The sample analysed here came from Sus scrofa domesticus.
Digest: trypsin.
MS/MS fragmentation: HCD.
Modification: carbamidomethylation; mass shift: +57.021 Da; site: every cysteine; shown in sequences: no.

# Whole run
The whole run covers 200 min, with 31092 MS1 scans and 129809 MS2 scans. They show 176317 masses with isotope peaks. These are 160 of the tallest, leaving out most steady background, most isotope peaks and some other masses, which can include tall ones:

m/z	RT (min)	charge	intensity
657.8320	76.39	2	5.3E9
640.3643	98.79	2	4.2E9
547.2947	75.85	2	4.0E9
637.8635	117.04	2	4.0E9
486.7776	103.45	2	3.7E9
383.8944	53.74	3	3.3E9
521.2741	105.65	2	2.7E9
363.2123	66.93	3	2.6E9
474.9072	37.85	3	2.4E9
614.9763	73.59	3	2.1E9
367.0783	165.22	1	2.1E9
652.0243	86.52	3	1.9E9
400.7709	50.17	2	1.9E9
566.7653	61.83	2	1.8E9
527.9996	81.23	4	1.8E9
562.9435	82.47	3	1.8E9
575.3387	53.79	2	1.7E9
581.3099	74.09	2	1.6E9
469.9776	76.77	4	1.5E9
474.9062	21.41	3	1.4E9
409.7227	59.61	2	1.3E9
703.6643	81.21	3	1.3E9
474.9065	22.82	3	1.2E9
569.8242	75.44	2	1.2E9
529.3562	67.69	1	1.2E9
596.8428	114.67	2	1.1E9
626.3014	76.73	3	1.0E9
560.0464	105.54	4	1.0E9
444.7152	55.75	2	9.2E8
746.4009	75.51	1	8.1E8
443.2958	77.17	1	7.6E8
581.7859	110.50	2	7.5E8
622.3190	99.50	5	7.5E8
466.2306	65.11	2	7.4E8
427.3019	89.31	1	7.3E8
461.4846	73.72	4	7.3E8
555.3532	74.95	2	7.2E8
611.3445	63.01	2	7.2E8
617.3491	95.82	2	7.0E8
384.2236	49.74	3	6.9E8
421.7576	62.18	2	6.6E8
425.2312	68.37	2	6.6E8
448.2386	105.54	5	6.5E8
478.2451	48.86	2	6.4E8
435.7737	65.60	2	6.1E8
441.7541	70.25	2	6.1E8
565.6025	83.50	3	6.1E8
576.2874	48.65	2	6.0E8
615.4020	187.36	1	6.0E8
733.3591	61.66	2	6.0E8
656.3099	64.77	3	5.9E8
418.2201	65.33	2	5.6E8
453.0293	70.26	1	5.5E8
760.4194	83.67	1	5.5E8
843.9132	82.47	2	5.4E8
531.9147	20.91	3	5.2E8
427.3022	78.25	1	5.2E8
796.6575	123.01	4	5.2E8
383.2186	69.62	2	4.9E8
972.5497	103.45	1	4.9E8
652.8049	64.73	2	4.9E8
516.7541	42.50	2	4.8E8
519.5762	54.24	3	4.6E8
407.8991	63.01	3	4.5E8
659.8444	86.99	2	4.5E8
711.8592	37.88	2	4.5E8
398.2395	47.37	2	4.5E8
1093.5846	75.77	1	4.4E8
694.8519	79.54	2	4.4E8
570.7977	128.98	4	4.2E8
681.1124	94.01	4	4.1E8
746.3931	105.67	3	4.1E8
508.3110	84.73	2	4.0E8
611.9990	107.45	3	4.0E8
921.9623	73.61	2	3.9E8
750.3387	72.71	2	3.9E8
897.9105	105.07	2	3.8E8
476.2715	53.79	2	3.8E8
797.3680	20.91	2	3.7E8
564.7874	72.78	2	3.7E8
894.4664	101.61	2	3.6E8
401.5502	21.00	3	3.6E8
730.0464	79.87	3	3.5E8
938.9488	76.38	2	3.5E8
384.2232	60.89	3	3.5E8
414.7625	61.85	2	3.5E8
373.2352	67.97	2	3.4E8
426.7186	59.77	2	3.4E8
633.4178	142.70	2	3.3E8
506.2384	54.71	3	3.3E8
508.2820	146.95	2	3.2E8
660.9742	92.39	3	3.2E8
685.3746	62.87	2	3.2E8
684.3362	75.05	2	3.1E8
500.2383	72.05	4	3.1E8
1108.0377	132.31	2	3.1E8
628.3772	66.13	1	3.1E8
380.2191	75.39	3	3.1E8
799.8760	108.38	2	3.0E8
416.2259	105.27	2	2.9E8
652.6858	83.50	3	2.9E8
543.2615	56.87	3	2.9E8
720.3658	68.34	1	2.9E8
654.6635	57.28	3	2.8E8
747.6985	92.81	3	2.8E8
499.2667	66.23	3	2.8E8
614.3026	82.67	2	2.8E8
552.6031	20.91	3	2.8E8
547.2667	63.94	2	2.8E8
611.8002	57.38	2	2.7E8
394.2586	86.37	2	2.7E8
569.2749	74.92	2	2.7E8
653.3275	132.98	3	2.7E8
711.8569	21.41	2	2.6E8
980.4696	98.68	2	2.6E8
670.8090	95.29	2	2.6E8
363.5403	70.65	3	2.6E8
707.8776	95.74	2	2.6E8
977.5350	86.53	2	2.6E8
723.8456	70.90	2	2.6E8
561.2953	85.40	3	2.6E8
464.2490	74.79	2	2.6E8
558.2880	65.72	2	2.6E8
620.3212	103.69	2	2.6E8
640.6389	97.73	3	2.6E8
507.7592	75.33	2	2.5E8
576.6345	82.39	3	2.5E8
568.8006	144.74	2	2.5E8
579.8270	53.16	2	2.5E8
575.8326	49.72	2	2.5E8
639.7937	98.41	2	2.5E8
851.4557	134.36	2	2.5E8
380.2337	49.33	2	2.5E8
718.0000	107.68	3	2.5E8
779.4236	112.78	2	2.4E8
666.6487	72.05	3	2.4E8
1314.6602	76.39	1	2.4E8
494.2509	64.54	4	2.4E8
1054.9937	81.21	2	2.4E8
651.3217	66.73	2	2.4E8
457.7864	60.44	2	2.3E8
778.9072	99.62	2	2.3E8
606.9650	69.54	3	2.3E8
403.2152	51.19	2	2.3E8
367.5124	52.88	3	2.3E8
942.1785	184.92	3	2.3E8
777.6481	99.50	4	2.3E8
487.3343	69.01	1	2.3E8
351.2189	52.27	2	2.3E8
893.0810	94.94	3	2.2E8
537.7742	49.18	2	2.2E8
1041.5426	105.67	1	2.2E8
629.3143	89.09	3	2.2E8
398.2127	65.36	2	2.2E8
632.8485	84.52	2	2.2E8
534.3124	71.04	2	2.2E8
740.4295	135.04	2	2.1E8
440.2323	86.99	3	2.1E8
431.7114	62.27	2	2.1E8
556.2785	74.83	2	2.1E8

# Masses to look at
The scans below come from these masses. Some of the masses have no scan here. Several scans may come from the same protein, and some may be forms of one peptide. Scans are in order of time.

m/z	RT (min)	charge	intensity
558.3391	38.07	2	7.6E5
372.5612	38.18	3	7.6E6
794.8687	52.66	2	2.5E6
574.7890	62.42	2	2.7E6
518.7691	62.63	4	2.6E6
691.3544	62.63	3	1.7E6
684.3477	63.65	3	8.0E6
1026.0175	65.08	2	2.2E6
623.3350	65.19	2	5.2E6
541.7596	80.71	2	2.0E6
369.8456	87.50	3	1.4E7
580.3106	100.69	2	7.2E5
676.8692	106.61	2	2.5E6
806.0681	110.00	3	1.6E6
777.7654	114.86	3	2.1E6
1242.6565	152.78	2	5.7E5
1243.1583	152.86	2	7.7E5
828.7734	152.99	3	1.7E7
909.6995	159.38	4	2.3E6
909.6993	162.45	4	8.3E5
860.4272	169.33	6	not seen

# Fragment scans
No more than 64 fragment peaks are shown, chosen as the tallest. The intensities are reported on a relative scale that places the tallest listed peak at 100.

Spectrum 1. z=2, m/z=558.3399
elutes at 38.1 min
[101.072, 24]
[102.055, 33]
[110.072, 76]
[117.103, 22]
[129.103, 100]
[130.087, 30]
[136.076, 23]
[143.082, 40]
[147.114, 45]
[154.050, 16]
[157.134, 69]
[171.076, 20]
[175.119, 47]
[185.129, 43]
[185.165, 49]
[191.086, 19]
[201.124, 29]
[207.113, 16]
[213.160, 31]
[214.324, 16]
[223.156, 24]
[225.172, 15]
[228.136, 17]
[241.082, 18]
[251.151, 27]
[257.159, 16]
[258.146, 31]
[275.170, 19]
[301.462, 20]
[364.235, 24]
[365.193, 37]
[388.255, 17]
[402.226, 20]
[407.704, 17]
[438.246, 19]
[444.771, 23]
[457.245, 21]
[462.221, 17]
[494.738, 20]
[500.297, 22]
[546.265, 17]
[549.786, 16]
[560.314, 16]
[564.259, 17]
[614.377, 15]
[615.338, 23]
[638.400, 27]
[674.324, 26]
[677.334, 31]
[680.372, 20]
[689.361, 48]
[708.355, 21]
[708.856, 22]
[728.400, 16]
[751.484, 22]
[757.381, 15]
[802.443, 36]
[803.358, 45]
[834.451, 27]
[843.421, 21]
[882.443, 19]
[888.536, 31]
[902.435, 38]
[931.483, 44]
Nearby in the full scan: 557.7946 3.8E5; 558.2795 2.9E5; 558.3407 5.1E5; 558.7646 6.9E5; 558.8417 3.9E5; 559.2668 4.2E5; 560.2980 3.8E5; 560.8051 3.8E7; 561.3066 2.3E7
Top hit: VQHIHLLQK (99%)
Peaks accounted for:
101.07,Q immonium
110.07,H immonium
129.10,y1-H2O
130.09,y1-NH3
147.11,y1
228.14,b2
257.16,y2-H2O
258.15,y2-NH3
275.17,y2
364.24,internal IHL
365.19,b3
388.26,y3
444.77,y7++
500.30,y8-NH3++
615.34,b5
638.40,y5
751.48,y6
888.54,y7
Likely also present: ALELEQERK [z=2] - b2 185.13, y4 560.31, y5 689.36, y6 802.44, y7 931.48

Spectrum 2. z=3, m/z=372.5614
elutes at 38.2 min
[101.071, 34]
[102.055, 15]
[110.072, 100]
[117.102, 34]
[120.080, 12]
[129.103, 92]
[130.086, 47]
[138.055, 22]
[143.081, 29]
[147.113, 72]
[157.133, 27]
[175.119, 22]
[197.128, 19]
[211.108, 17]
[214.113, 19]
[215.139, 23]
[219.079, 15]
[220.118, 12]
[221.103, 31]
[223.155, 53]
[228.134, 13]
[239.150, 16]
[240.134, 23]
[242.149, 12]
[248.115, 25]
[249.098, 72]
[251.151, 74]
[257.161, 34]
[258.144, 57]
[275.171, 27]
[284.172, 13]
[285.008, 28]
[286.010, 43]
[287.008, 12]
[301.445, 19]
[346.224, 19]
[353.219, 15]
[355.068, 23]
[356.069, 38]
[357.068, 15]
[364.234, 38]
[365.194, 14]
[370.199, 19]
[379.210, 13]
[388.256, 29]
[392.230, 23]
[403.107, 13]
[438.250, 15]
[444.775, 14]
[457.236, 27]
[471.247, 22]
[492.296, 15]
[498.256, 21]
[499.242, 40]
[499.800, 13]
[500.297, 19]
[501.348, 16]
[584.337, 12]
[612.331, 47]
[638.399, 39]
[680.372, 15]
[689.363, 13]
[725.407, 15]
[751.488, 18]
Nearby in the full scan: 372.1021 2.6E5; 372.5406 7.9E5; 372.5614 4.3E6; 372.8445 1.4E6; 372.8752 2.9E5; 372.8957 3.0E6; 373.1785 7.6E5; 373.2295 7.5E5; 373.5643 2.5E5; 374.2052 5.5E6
The same neutral mass as scan 1, in a different charge state and at about the same time. Shared peaks include scan 1's b2, b3, y1, y2, y3, y5, y6 and y7++.
Top hit: VQHIHLLQK (99%)
Peaks accounted for:
101.07,Q immonium
110.07,H immonium
129.10,y1-H2O
130.09,y1-NH3
147.11,y1
211.11,b2-NH3
228.13,b2
257.16,y2-H2O
258.14,y2-NH3
275.17,y2
364.23,internal IHL
365.19,b3
379.21,internal QHI
388.26,y3
444.78,y7++
492.30,internal HLLQ
500.30,y8-NH3++
638.40,y5
751.49,y6

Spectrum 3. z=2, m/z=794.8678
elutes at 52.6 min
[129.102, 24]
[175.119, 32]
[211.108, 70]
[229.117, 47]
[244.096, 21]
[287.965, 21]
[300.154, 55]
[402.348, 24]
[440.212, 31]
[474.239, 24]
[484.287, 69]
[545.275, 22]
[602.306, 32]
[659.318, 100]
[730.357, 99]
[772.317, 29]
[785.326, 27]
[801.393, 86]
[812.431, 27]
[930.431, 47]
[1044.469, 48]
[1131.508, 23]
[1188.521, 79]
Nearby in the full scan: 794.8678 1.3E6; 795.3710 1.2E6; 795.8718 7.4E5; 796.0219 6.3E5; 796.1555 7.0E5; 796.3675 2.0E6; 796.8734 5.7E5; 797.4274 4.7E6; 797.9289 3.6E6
Top hit: (ac)-SVATGSNEAAGGAGGGGAR (99%)
Peaks accounted for:
175.12,y1
211.11,b2-H2O
229.12,b2
300.15,b3
440.21,b5-H2O
474.24,y6
545.28,y7
602.31,y8
659.32,y9
730.36,y10
801.39,y11
930.43,b10
1044.47,b12
1131.51,y14
1188.52,y15

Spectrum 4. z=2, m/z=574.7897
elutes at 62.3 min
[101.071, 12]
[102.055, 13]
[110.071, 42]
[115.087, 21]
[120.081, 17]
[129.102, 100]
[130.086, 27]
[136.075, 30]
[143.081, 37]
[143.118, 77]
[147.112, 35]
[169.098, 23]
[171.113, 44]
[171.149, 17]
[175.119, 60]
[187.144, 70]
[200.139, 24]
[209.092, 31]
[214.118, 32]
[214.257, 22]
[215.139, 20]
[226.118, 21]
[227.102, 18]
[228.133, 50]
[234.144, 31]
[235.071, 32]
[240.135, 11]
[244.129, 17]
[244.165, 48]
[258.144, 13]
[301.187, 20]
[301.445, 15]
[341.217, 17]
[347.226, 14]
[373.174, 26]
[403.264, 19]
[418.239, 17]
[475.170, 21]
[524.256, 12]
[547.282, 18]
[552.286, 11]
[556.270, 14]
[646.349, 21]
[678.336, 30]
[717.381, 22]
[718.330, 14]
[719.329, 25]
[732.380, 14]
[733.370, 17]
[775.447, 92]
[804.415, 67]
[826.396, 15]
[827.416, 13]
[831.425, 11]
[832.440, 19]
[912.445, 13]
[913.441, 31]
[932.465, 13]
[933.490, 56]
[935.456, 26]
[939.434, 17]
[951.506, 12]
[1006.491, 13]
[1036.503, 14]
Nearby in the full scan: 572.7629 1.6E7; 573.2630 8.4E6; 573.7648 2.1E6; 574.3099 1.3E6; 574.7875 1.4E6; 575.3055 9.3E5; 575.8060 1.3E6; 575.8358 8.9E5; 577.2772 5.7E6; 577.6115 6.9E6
Top hit: AAAMSAVEAATR (99%)
Peaks accounted for:
102.06,E immonium
115.09,a2
143.08,b2
175.12,y1
214.12,b3
418.24,y4
547.28,y5
646.35,y6
717.38,y7
804.42,y8
935.46,y9
1006.49,y10

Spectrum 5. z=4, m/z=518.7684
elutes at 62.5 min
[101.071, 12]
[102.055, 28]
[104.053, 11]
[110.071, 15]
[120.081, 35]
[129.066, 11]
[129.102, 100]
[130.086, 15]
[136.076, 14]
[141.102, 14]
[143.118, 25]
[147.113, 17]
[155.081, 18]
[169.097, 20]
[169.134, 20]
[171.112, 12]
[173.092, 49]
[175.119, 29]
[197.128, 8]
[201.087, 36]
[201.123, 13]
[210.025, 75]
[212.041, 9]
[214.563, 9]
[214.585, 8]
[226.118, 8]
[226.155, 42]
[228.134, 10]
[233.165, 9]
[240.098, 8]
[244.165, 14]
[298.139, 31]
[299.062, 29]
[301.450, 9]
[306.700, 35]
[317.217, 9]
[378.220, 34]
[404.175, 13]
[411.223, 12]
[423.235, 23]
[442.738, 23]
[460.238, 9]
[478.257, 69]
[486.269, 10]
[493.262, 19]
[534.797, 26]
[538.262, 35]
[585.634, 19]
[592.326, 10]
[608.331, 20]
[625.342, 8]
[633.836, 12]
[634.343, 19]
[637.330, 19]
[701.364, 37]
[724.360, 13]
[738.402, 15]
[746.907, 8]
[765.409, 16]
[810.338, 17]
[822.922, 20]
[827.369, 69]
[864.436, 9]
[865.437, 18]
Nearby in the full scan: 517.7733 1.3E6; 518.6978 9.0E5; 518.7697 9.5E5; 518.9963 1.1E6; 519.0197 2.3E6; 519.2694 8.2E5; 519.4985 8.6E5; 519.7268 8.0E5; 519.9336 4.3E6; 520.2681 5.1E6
Top hit: AEVQDKGEFLAEGGGVRGPR (99%)
Peaks accounted for:
101.07,Q immonium
102.06,E immonium
120.08,F immonium
173.09,a2
175.12,y1
201.09,b2
378.22,y8++
442.74,y9++
478.26,y10++
534.80,y11++
608.33,y12++
701.36,y14++
738.40,y8-NH3
765.41,y15++
822.92,y16++

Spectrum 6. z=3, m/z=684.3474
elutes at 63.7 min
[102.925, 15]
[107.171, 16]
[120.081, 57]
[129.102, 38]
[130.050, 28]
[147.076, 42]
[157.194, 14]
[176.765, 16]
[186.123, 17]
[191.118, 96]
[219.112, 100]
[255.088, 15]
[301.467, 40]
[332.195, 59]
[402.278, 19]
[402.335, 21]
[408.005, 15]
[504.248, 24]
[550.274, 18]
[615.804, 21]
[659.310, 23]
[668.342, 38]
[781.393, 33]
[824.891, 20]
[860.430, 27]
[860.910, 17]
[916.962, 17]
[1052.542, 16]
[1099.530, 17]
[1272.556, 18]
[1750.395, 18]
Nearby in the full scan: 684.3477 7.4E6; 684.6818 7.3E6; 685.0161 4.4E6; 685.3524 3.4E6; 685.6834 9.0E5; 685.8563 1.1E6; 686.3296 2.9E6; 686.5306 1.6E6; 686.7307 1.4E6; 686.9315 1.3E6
Top hit: AFLASPEHVNRP(ox)INGNGKN (30%); something else (70%)
Peaks accounted for:
120.08,F immonium
186.12,internal GK
191.12,a2
219.11,b2
332.20,b3
550.27,y10++
668.34,b12++
781.39,y14++
860.43,y16++
916.96,y17++

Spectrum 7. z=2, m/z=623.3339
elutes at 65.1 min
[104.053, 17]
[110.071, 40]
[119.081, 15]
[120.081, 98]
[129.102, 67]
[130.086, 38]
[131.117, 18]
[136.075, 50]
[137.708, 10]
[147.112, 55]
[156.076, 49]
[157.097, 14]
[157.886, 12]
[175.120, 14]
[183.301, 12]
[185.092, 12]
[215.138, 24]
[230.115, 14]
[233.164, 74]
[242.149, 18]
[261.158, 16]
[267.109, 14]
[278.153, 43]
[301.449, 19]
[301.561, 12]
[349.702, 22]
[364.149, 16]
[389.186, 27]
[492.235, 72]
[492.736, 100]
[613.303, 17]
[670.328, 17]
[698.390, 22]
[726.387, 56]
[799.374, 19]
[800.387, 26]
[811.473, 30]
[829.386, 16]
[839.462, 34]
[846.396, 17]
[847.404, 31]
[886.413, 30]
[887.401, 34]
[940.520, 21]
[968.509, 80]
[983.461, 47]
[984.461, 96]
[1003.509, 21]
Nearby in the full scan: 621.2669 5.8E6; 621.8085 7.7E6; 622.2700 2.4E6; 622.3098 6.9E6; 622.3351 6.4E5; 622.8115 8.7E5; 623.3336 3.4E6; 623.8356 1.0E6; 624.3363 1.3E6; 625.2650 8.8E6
Top hit: NVRDQLIEMK (99%)
Peaks accounted for:
104.05,M immonium
129.10,y1-H2O
130.09,y1-NH3
147.11,y1
278.15,y2
389.19,y3-H2O
613.30,b5
698.39,a6
726.39,b6
811.47,a7
839.46,b7
940.52,a8
968.51,b8

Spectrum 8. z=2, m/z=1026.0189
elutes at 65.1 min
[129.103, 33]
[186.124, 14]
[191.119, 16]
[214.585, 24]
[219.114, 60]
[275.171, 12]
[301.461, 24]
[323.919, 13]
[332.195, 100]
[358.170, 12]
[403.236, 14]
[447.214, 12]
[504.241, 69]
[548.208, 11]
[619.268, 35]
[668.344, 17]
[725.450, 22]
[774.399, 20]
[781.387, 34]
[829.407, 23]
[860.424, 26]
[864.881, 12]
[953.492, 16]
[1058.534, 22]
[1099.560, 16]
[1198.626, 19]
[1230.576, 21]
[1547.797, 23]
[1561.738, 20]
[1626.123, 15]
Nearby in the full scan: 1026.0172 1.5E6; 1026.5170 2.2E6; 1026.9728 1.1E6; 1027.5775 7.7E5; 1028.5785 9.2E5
Top hit: AFLASPEHVNRP(ox)INGNGKN (30%); something else (70%)
Peaks accounted for:
186.12,internal GK
191.12,a2
219.11,b2
332.20,b3
403.24,b4
668.34,b12++
781.39,y14++
829.41,y8
860.42,y16++
1099.56,y10
1198.63,y11

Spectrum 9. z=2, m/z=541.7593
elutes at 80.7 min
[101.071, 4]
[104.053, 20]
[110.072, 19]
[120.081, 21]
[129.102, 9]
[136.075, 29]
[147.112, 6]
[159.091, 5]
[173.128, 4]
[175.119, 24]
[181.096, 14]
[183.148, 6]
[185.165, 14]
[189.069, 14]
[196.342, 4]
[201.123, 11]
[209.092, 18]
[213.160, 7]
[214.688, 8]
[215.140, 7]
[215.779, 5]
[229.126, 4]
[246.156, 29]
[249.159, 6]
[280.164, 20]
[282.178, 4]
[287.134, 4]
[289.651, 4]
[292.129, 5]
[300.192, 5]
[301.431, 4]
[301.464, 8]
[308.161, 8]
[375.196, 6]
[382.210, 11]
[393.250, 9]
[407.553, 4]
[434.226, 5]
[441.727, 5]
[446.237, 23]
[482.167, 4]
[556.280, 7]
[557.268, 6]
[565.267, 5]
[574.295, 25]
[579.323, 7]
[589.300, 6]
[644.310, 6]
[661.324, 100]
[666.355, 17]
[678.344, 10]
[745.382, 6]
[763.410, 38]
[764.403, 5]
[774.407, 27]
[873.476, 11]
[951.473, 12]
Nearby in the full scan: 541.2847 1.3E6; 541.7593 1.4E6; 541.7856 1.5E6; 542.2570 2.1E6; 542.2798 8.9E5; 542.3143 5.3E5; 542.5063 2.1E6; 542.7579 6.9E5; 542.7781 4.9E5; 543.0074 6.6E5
Top hit: MGMPSGLAYR (98%)
Peaks accounted for:
104.05,M immonium
136.08,Y immonium
175.12,y1
189.07,b2
382.21,y7++
579.32,y5
589.30,internal PSGLAY
666.36,y6
763.41,y7
951.47,y9

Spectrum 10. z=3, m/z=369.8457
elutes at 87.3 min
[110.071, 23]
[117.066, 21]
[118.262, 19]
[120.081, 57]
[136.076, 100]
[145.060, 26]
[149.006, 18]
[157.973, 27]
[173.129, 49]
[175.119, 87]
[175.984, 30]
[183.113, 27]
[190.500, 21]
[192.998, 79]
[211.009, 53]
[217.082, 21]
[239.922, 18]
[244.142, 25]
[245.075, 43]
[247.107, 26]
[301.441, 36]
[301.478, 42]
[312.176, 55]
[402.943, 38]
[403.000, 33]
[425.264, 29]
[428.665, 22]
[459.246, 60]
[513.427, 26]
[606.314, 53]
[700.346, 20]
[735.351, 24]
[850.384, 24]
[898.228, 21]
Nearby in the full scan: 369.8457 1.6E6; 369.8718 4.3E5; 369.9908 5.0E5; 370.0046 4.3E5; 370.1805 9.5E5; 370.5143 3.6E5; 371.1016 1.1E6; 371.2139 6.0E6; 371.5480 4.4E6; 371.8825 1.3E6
Top hit: GSLDEFFHR (99%)
Peaks accounted for:
110.07,H immonium
117.07,a2
120.08,F immonium
145.06,b2
175.12,y1
312.18,y2
459.25,y3
606.31,y4
735.35,y5
850.38,y6

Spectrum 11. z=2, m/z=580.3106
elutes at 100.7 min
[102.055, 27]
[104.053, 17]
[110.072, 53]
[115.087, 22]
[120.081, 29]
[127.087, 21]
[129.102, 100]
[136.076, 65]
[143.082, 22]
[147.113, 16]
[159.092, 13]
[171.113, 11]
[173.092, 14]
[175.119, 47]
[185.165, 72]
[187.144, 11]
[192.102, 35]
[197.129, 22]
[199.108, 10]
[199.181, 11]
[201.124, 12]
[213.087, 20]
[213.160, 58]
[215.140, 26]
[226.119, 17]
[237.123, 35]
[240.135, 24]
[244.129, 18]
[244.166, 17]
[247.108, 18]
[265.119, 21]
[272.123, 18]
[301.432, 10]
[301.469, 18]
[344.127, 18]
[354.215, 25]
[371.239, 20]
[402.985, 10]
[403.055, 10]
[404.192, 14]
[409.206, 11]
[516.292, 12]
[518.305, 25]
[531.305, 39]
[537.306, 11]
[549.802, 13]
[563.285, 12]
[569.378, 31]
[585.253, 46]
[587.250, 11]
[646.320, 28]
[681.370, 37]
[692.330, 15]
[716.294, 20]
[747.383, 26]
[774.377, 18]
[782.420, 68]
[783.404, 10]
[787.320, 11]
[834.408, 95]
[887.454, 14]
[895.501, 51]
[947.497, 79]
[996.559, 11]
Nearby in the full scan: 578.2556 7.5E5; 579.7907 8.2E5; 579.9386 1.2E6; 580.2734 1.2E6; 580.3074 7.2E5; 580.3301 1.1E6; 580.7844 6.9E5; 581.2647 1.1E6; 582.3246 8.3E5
Top hit: YTITYFPVR (99%)
Peaks accounted for:
120.08,F immonium
136.08,Y immonium
175.12,y1
237.12,a2
247.11,b2-H2O
265.12,b2
354.22,y3-NH3
371.24,y3
518.31,y4
681.37,y5
782.42,y6
895.50,y7
996.56,y8

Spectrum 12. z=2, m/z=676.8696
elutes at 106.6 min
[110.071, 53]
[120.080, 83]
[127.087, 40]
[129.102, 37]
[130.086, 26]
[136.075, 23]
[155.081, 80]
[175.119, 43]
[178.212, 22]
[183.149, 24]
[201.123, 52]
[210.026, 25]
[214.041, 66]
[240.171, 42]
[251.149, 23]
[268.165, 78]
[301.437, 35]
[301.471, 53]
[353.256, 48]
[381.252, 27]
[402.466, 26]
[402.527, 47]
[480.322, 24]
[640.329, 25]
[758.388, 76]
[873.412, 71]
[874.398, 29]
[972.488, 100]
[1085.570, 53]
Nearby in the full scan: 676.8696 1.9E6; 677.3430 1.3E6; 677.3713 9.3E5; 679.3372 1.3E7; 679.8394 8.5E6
Top hit: GPILVDTAGPWAR (99%)
Peaks accounted for:
127.09,a2
155.08,b2
175.12,y1
240.17,a3
268.17,b3
353.26,a4
381.25,b4
480.32,b5
640.33,y6-NH3
758.39,y7
873.41,y8
972.49,y9
1085.57,y10

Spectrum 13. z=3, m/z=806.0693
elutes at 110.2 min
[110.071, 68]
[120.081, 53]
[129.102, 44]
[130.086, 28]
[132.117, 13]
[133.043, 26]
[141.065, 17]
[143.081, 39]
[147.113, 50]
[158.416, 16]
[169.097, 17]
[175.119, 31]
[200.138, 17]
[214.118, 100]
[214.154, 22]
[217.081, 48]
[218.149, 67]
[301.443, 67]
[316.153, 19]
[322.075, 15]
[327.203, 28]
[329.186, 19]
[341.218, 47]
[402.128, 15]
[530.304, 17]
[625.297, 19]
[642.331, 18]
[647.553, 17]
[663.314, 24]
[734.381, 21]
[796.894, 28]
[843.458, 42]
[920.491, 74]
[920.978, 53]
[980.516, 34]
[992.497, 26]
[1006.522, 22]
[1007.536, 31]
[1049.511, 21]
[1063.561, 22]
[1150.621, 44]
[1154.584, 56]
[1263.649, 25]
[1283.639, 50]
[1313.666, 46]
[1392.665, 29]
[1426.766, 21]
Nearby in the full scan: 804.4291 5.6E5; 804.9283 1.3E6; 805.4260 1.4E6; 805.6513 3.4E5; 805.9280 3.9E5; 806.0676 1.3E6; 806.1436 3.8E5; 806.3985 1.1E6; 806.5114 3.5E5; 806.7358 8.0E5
Top hit: TDVCTPGGTTIYGLHALEQGGLR (90%)
Peaks accounted for:
110.07,H immonium
133.04,C(cam) immonium
175.12,y1
217.08,b2
316.15,b3
530.30,y5
642.33,y6-NH3
843.46,y8
920.49,y18++
980.52,y9
1150.62,y11
1426.77,y13

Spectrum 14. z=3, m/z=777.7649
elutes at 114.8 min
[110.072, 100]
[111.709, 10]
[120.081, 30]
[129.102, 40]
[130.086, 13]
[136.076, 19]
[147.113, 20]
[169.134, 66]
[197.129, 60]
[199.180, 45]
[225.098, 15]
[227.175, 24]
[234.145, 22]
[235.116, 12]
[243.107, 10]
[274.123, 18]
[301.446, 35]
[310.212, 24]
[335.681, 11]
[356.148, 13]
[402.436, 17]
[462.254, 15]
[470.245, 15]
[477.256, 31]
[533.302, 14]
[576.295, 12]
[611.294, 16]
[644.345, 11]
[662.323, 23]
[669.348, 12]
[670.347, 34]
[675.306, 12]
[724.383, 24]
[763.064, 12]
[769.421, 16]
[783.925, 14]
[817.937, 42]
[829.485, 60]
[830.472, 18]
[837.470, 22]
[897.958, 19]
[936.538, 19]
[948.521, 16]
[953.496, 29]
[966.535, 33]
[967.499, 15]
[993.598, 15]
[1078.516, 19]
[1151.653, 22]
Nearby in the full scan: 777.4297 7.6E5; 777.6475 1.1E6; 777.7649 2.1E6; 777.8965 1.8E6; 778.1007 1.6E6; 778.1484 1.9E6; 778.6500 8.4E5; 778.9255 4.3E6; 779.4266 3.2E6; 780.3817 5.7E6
Top hit: LLPVICPEETLVHPSAQIVSK at M+1 (90%)
Peaks accounted for:
110.07,H immonium
129.10,y1-H2O
130.09,y1-NH3
147.11,y1
199.18,a2
227.18,b2
234.15,y2
310.21,internal LPV
470.25,internal PVIC
533.30,y10++
669.35,internal PEETLV
670.35,internal PEETLV isotope
769.42,y14++
817.94,y15++
829.49,y8
897.96,y16++
948.52,y9-H2O
966.54,y9

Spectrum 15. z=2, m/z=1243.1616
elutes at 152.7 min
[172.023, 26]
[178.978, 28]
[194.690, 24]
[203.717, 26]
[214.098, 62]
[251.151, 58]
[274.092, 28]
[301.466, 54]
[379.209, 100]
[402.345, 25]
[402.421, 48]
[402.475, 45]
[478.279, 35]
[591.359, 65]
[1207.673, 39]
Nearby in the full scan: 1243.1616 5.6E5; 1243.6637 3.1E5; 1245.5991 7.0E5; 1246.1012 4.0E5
Top hit: IHQVLNPSCLDAFPLLSAYVAR at M+1 (60%); something else (40%)
Peaks accounted for:
251.15,b2
379.21,b3
478.28,b4
591.36,b5
1207.67,y11

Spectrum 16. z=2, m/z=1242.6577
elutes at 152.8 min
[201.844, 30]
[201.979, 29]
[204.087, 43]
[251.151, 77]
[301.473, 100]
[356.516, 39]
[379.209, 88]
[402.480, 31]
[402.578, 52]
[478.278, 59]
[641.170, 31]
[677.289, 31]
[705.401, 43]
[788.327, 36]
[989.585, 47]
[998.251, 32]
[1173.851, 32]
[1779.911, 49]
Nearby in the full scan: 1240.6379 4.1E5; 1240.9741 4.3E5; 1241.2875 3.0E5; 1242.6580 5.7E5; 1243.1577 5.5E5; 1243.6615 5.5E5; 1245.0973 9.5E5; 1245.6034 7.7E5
Top hit: IHQVLNPSCLDAFPLLSAYVAR (60%); something else (40%)
Peaks accounted for:
251.15,b2
379.21,b3
478.28,b4
705.40,b6
989.59,y9
1779.91,y16

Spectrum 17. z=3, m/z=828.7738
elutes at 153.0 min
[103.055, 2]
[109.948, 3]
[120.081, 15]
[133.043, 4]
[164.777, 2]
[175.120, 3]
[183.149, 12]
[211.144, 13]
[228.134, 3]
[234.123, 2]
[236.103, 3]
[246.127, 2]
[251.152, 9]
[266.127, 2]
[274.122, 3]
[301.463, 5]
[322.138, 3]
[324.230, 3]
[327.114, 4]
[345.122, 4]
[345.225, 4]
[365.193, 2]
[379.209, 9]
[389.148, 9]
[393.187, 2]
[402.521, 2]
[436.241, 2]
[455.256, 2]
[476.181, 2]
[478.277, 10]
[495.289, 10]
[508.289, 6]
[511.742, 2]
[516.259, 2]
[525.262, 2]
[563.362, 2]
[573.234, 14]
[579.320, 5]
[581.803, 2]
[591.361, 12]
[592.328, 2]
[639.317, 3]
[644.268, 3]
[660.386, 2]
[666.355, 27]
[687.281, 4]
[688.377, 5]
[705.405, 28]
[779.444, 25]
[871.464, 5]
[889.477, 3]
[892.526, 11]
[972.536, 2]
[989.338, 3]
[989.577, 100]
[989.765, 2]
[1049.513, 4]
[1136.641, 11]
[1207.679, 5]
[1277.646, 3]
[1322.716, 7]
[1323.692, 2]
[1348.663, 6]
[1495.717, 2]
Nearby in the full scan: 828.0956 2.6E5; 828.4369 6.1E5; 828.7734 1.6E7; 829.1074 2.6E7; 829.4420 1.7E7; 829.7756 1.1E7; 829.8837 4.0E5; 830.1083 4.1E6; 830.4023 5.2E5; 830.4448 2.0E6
Top hit: IHQVLNPSCLDAFPLLSAYVAR (99%)
Peaks accounted for:
120.08,F immonium
133.04,C(cam) immonium
175.12,y1
183.15,internal PL-CO
211.14,internal PL
228.13,internal QV
246.13,internal CL-CO
251.15,b2
266.13,internal HQ
274.12,internal CL
322.14,internal SAY
324.23,internal PLL
327.11,internal PSC-H2O
345.12,internal PSC
345.23,y3
365.19,internal HQV
379.21,b3
389.15,internal CLD
436.24,b8-H2O++
476.18,internal SCLD
478.28,b4
495.29,y9++
508.29,y4
516.26,b9-H2O++
525.26,b9++
563.36,a5
573.23,internal PSCLD
579.32,y5
581.80,b10++
591.36,b5
639.32,b11++
644.27,internal PSCLDA
666.36,y6
688.38,b6-NH3
705.41,b6
779.44,y7
871.46,b8-H2O
889.48,b8
892.53,y8
972.54,y9-NH3
989.58,y9
1049.51,b9
1136.64,y10
1207.68,y11
1277.65,b11
1322.72,y12
1348.66,b12
1495.72,b13

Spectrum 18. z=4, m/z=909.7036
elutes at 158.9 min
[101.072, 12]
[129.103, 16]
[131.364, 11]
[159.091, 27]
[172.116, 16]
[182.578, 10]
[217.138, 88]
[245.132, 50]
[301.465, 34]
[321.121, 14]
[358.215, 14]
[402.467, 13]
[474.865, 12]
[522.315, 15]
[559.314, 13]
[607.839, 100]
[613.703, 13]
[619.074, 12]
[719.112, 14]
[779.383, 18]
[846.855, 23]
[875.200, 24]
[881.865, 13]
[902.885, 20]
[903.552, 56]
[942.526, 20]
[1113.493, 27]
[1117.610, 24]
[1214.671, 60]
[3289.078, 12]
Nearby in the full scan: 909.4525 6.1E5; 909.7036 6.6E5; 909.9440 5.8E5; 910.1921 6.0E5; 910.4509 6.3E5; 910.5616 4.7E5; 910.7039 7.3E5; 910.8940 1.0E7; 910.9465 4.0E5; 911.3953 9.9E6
Top hit: MLLADQDQSWKEEVVTMETWPPLKPSCLFR at M+1 (60%); something else (40%)
Peaks accounted for:
101.07,Q immonium
159.09,W immonium
217.14,a2
245.13,b2
358.22,b3
559.31,y9++
607.84,y10++
779.38,y6
1117.61,y9
1214.67,y10

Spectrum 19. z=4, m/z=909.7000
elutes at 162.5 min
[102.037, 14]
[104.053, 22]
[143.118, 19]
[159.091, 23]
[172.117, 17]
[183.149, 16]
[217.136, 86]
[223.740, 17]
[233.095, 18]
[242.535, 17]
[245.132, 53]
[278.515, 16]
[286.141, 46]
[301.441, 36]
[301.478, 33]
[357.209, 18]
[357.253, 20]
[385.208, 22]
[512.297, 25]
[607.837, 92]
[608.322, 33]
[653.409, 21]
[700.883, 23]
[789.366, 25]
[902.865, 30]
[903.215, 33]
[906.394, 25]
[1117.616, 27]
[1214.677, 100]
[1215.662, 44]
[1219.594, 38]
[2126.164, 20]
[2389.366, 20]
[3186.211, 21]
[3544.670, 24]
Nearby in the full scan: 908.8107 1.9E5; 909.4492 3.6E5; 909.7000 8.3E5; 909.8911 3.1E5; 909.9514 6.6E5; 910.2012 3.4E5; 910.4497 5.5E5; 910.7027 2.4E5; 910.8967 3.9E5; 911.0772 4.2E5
Top hit: MLLADQDQSWKEEVVTMETWPPLKPSCLFR at M+1 (60%); something else (40%)
Peaks accounted for:
104.05,M immonium
159.09,W immonium
217.14,a2
245.13,b2
607.84,y10++
700.88,y11++
1117.62,y9
1214.68,y10

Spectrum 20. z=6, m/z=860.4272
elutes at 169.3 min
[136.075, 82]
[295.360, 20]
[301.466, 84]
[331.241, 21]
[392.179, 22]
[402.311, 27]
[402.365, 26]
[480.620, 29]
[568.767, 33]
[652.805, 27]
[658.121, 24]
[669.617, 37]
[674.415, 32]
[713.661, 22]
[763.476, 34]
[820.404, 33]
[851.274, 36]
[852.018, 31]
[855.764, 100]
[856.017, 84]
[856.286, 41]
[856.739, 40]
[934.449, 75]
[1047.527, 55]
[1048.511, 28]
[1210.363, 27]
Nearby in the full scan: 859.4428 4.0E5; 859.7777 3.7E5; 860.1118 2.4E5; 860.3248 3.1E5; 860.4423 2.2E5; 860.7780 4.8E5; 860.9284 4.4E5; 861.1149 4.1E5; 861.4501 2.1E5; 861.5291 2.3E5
Top hit: no peptide assigned

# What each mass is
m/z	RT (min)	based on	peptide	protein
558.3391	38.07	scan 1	VQHIHLLQK	Fibrinogen alpha chain (A0A8D1JIP8)
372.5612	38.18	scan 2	VQHIHLLQK	Fibrinogen alpha chain (A0A8D1JIP8)
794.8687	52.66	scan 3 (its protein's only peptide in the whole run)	(ac)-SVATGSNEAAGGAGGGGAR	PPP1R14C (rests on one peptide)
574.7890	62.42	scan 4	AAAMSAVEAATR	PYCR3
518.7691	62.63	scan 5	AEVQDKGEFLAEGGGVRGPR	Fibrinogen alpha chain (A0A8D1JIP8)
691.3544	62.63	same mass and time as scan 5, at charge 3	AEVQDKGEFLAEGGGVRGPR	Fibrinogen alpha chain (A0A8D1JIP8)
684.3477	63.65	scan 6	AFLASPEHVNRP(ox)INGNGKN (only a guess)	GSTP1, if the peptide is right
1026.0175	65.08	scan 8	AFLASPEHVNRP(ox)INGNGKN (only a guess)	GSTP1, if the peptide is right
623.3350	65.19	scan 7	NVRDQLIEMK	Fibrinogen alpha chain (A0A8D1JIP8)
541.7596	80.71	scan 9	MGMPSGLAYR	PYCR3
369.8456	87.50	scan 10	GSLDEFFHR	Fibrinogen alpha chain (A0A8D1JIP8)
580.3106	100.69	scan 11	YTITYFPVR	GSTP1
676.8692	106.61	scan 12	GPILVDTAGPWAR	MBLAC1
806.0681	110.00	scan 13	TDVCTPGGTTIYGLHALEQGGLR	PYCR3
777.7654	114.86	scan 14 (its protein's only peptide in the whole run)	LLPVICPEETLVHPSAQIVSK at M+1	Translation initiation factor eIF2B subunit gamma (A0A8D1Z8W7) (rests on one peptide)
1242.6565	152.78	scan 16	IHQVLNPSCLDAFPLLSAYVAR (uncertain)	GSTP1, if the peptide is right
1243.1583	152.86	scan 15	IHQVLNPSCLDAFPLLSAYVAR at M+1 (uncertain)	GSTP1, if the peptide is right
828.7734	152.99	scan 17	IHQVLNPSCLDAFPLLSAYVAR	GSTP1
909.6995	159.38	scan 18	MLLADQDQSWKEEVVTMETWPPLKPSCLFR at M+1 (uncertain)	GSTP1, if the peptide is right
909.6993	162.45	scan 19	MLLADQDQSWKEEVVTMETWPPLKPSCLFR at M+1 (uncertain)	GSTP1, if the peptide is right
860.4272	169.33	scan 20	unknown	-

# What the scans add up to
- Scans 1, 2, 5, 7 and 10: 4 peptides of Fibrinogen alpha chain (A0A8D1JIP8). These scans cover residues 20-39, 150-168 and 571-579 of its 923 residues.
- Scans 4, 9 and 13: 3 peptides of Pyrroline-5-carboxylate reductase (PYCR3, A0A8D0PAM0). These scans cover residues 204-213 and 238-272 of its 279 residues.
- Scans 11 and 17: 2 peptides of Glutathione S-transferase P (GSTP1, P80031). These scans cover residues 3-11 and 159-180 of its 207 residues. Scans 6, 8, 15, 16, 18 and 19 may belong here too.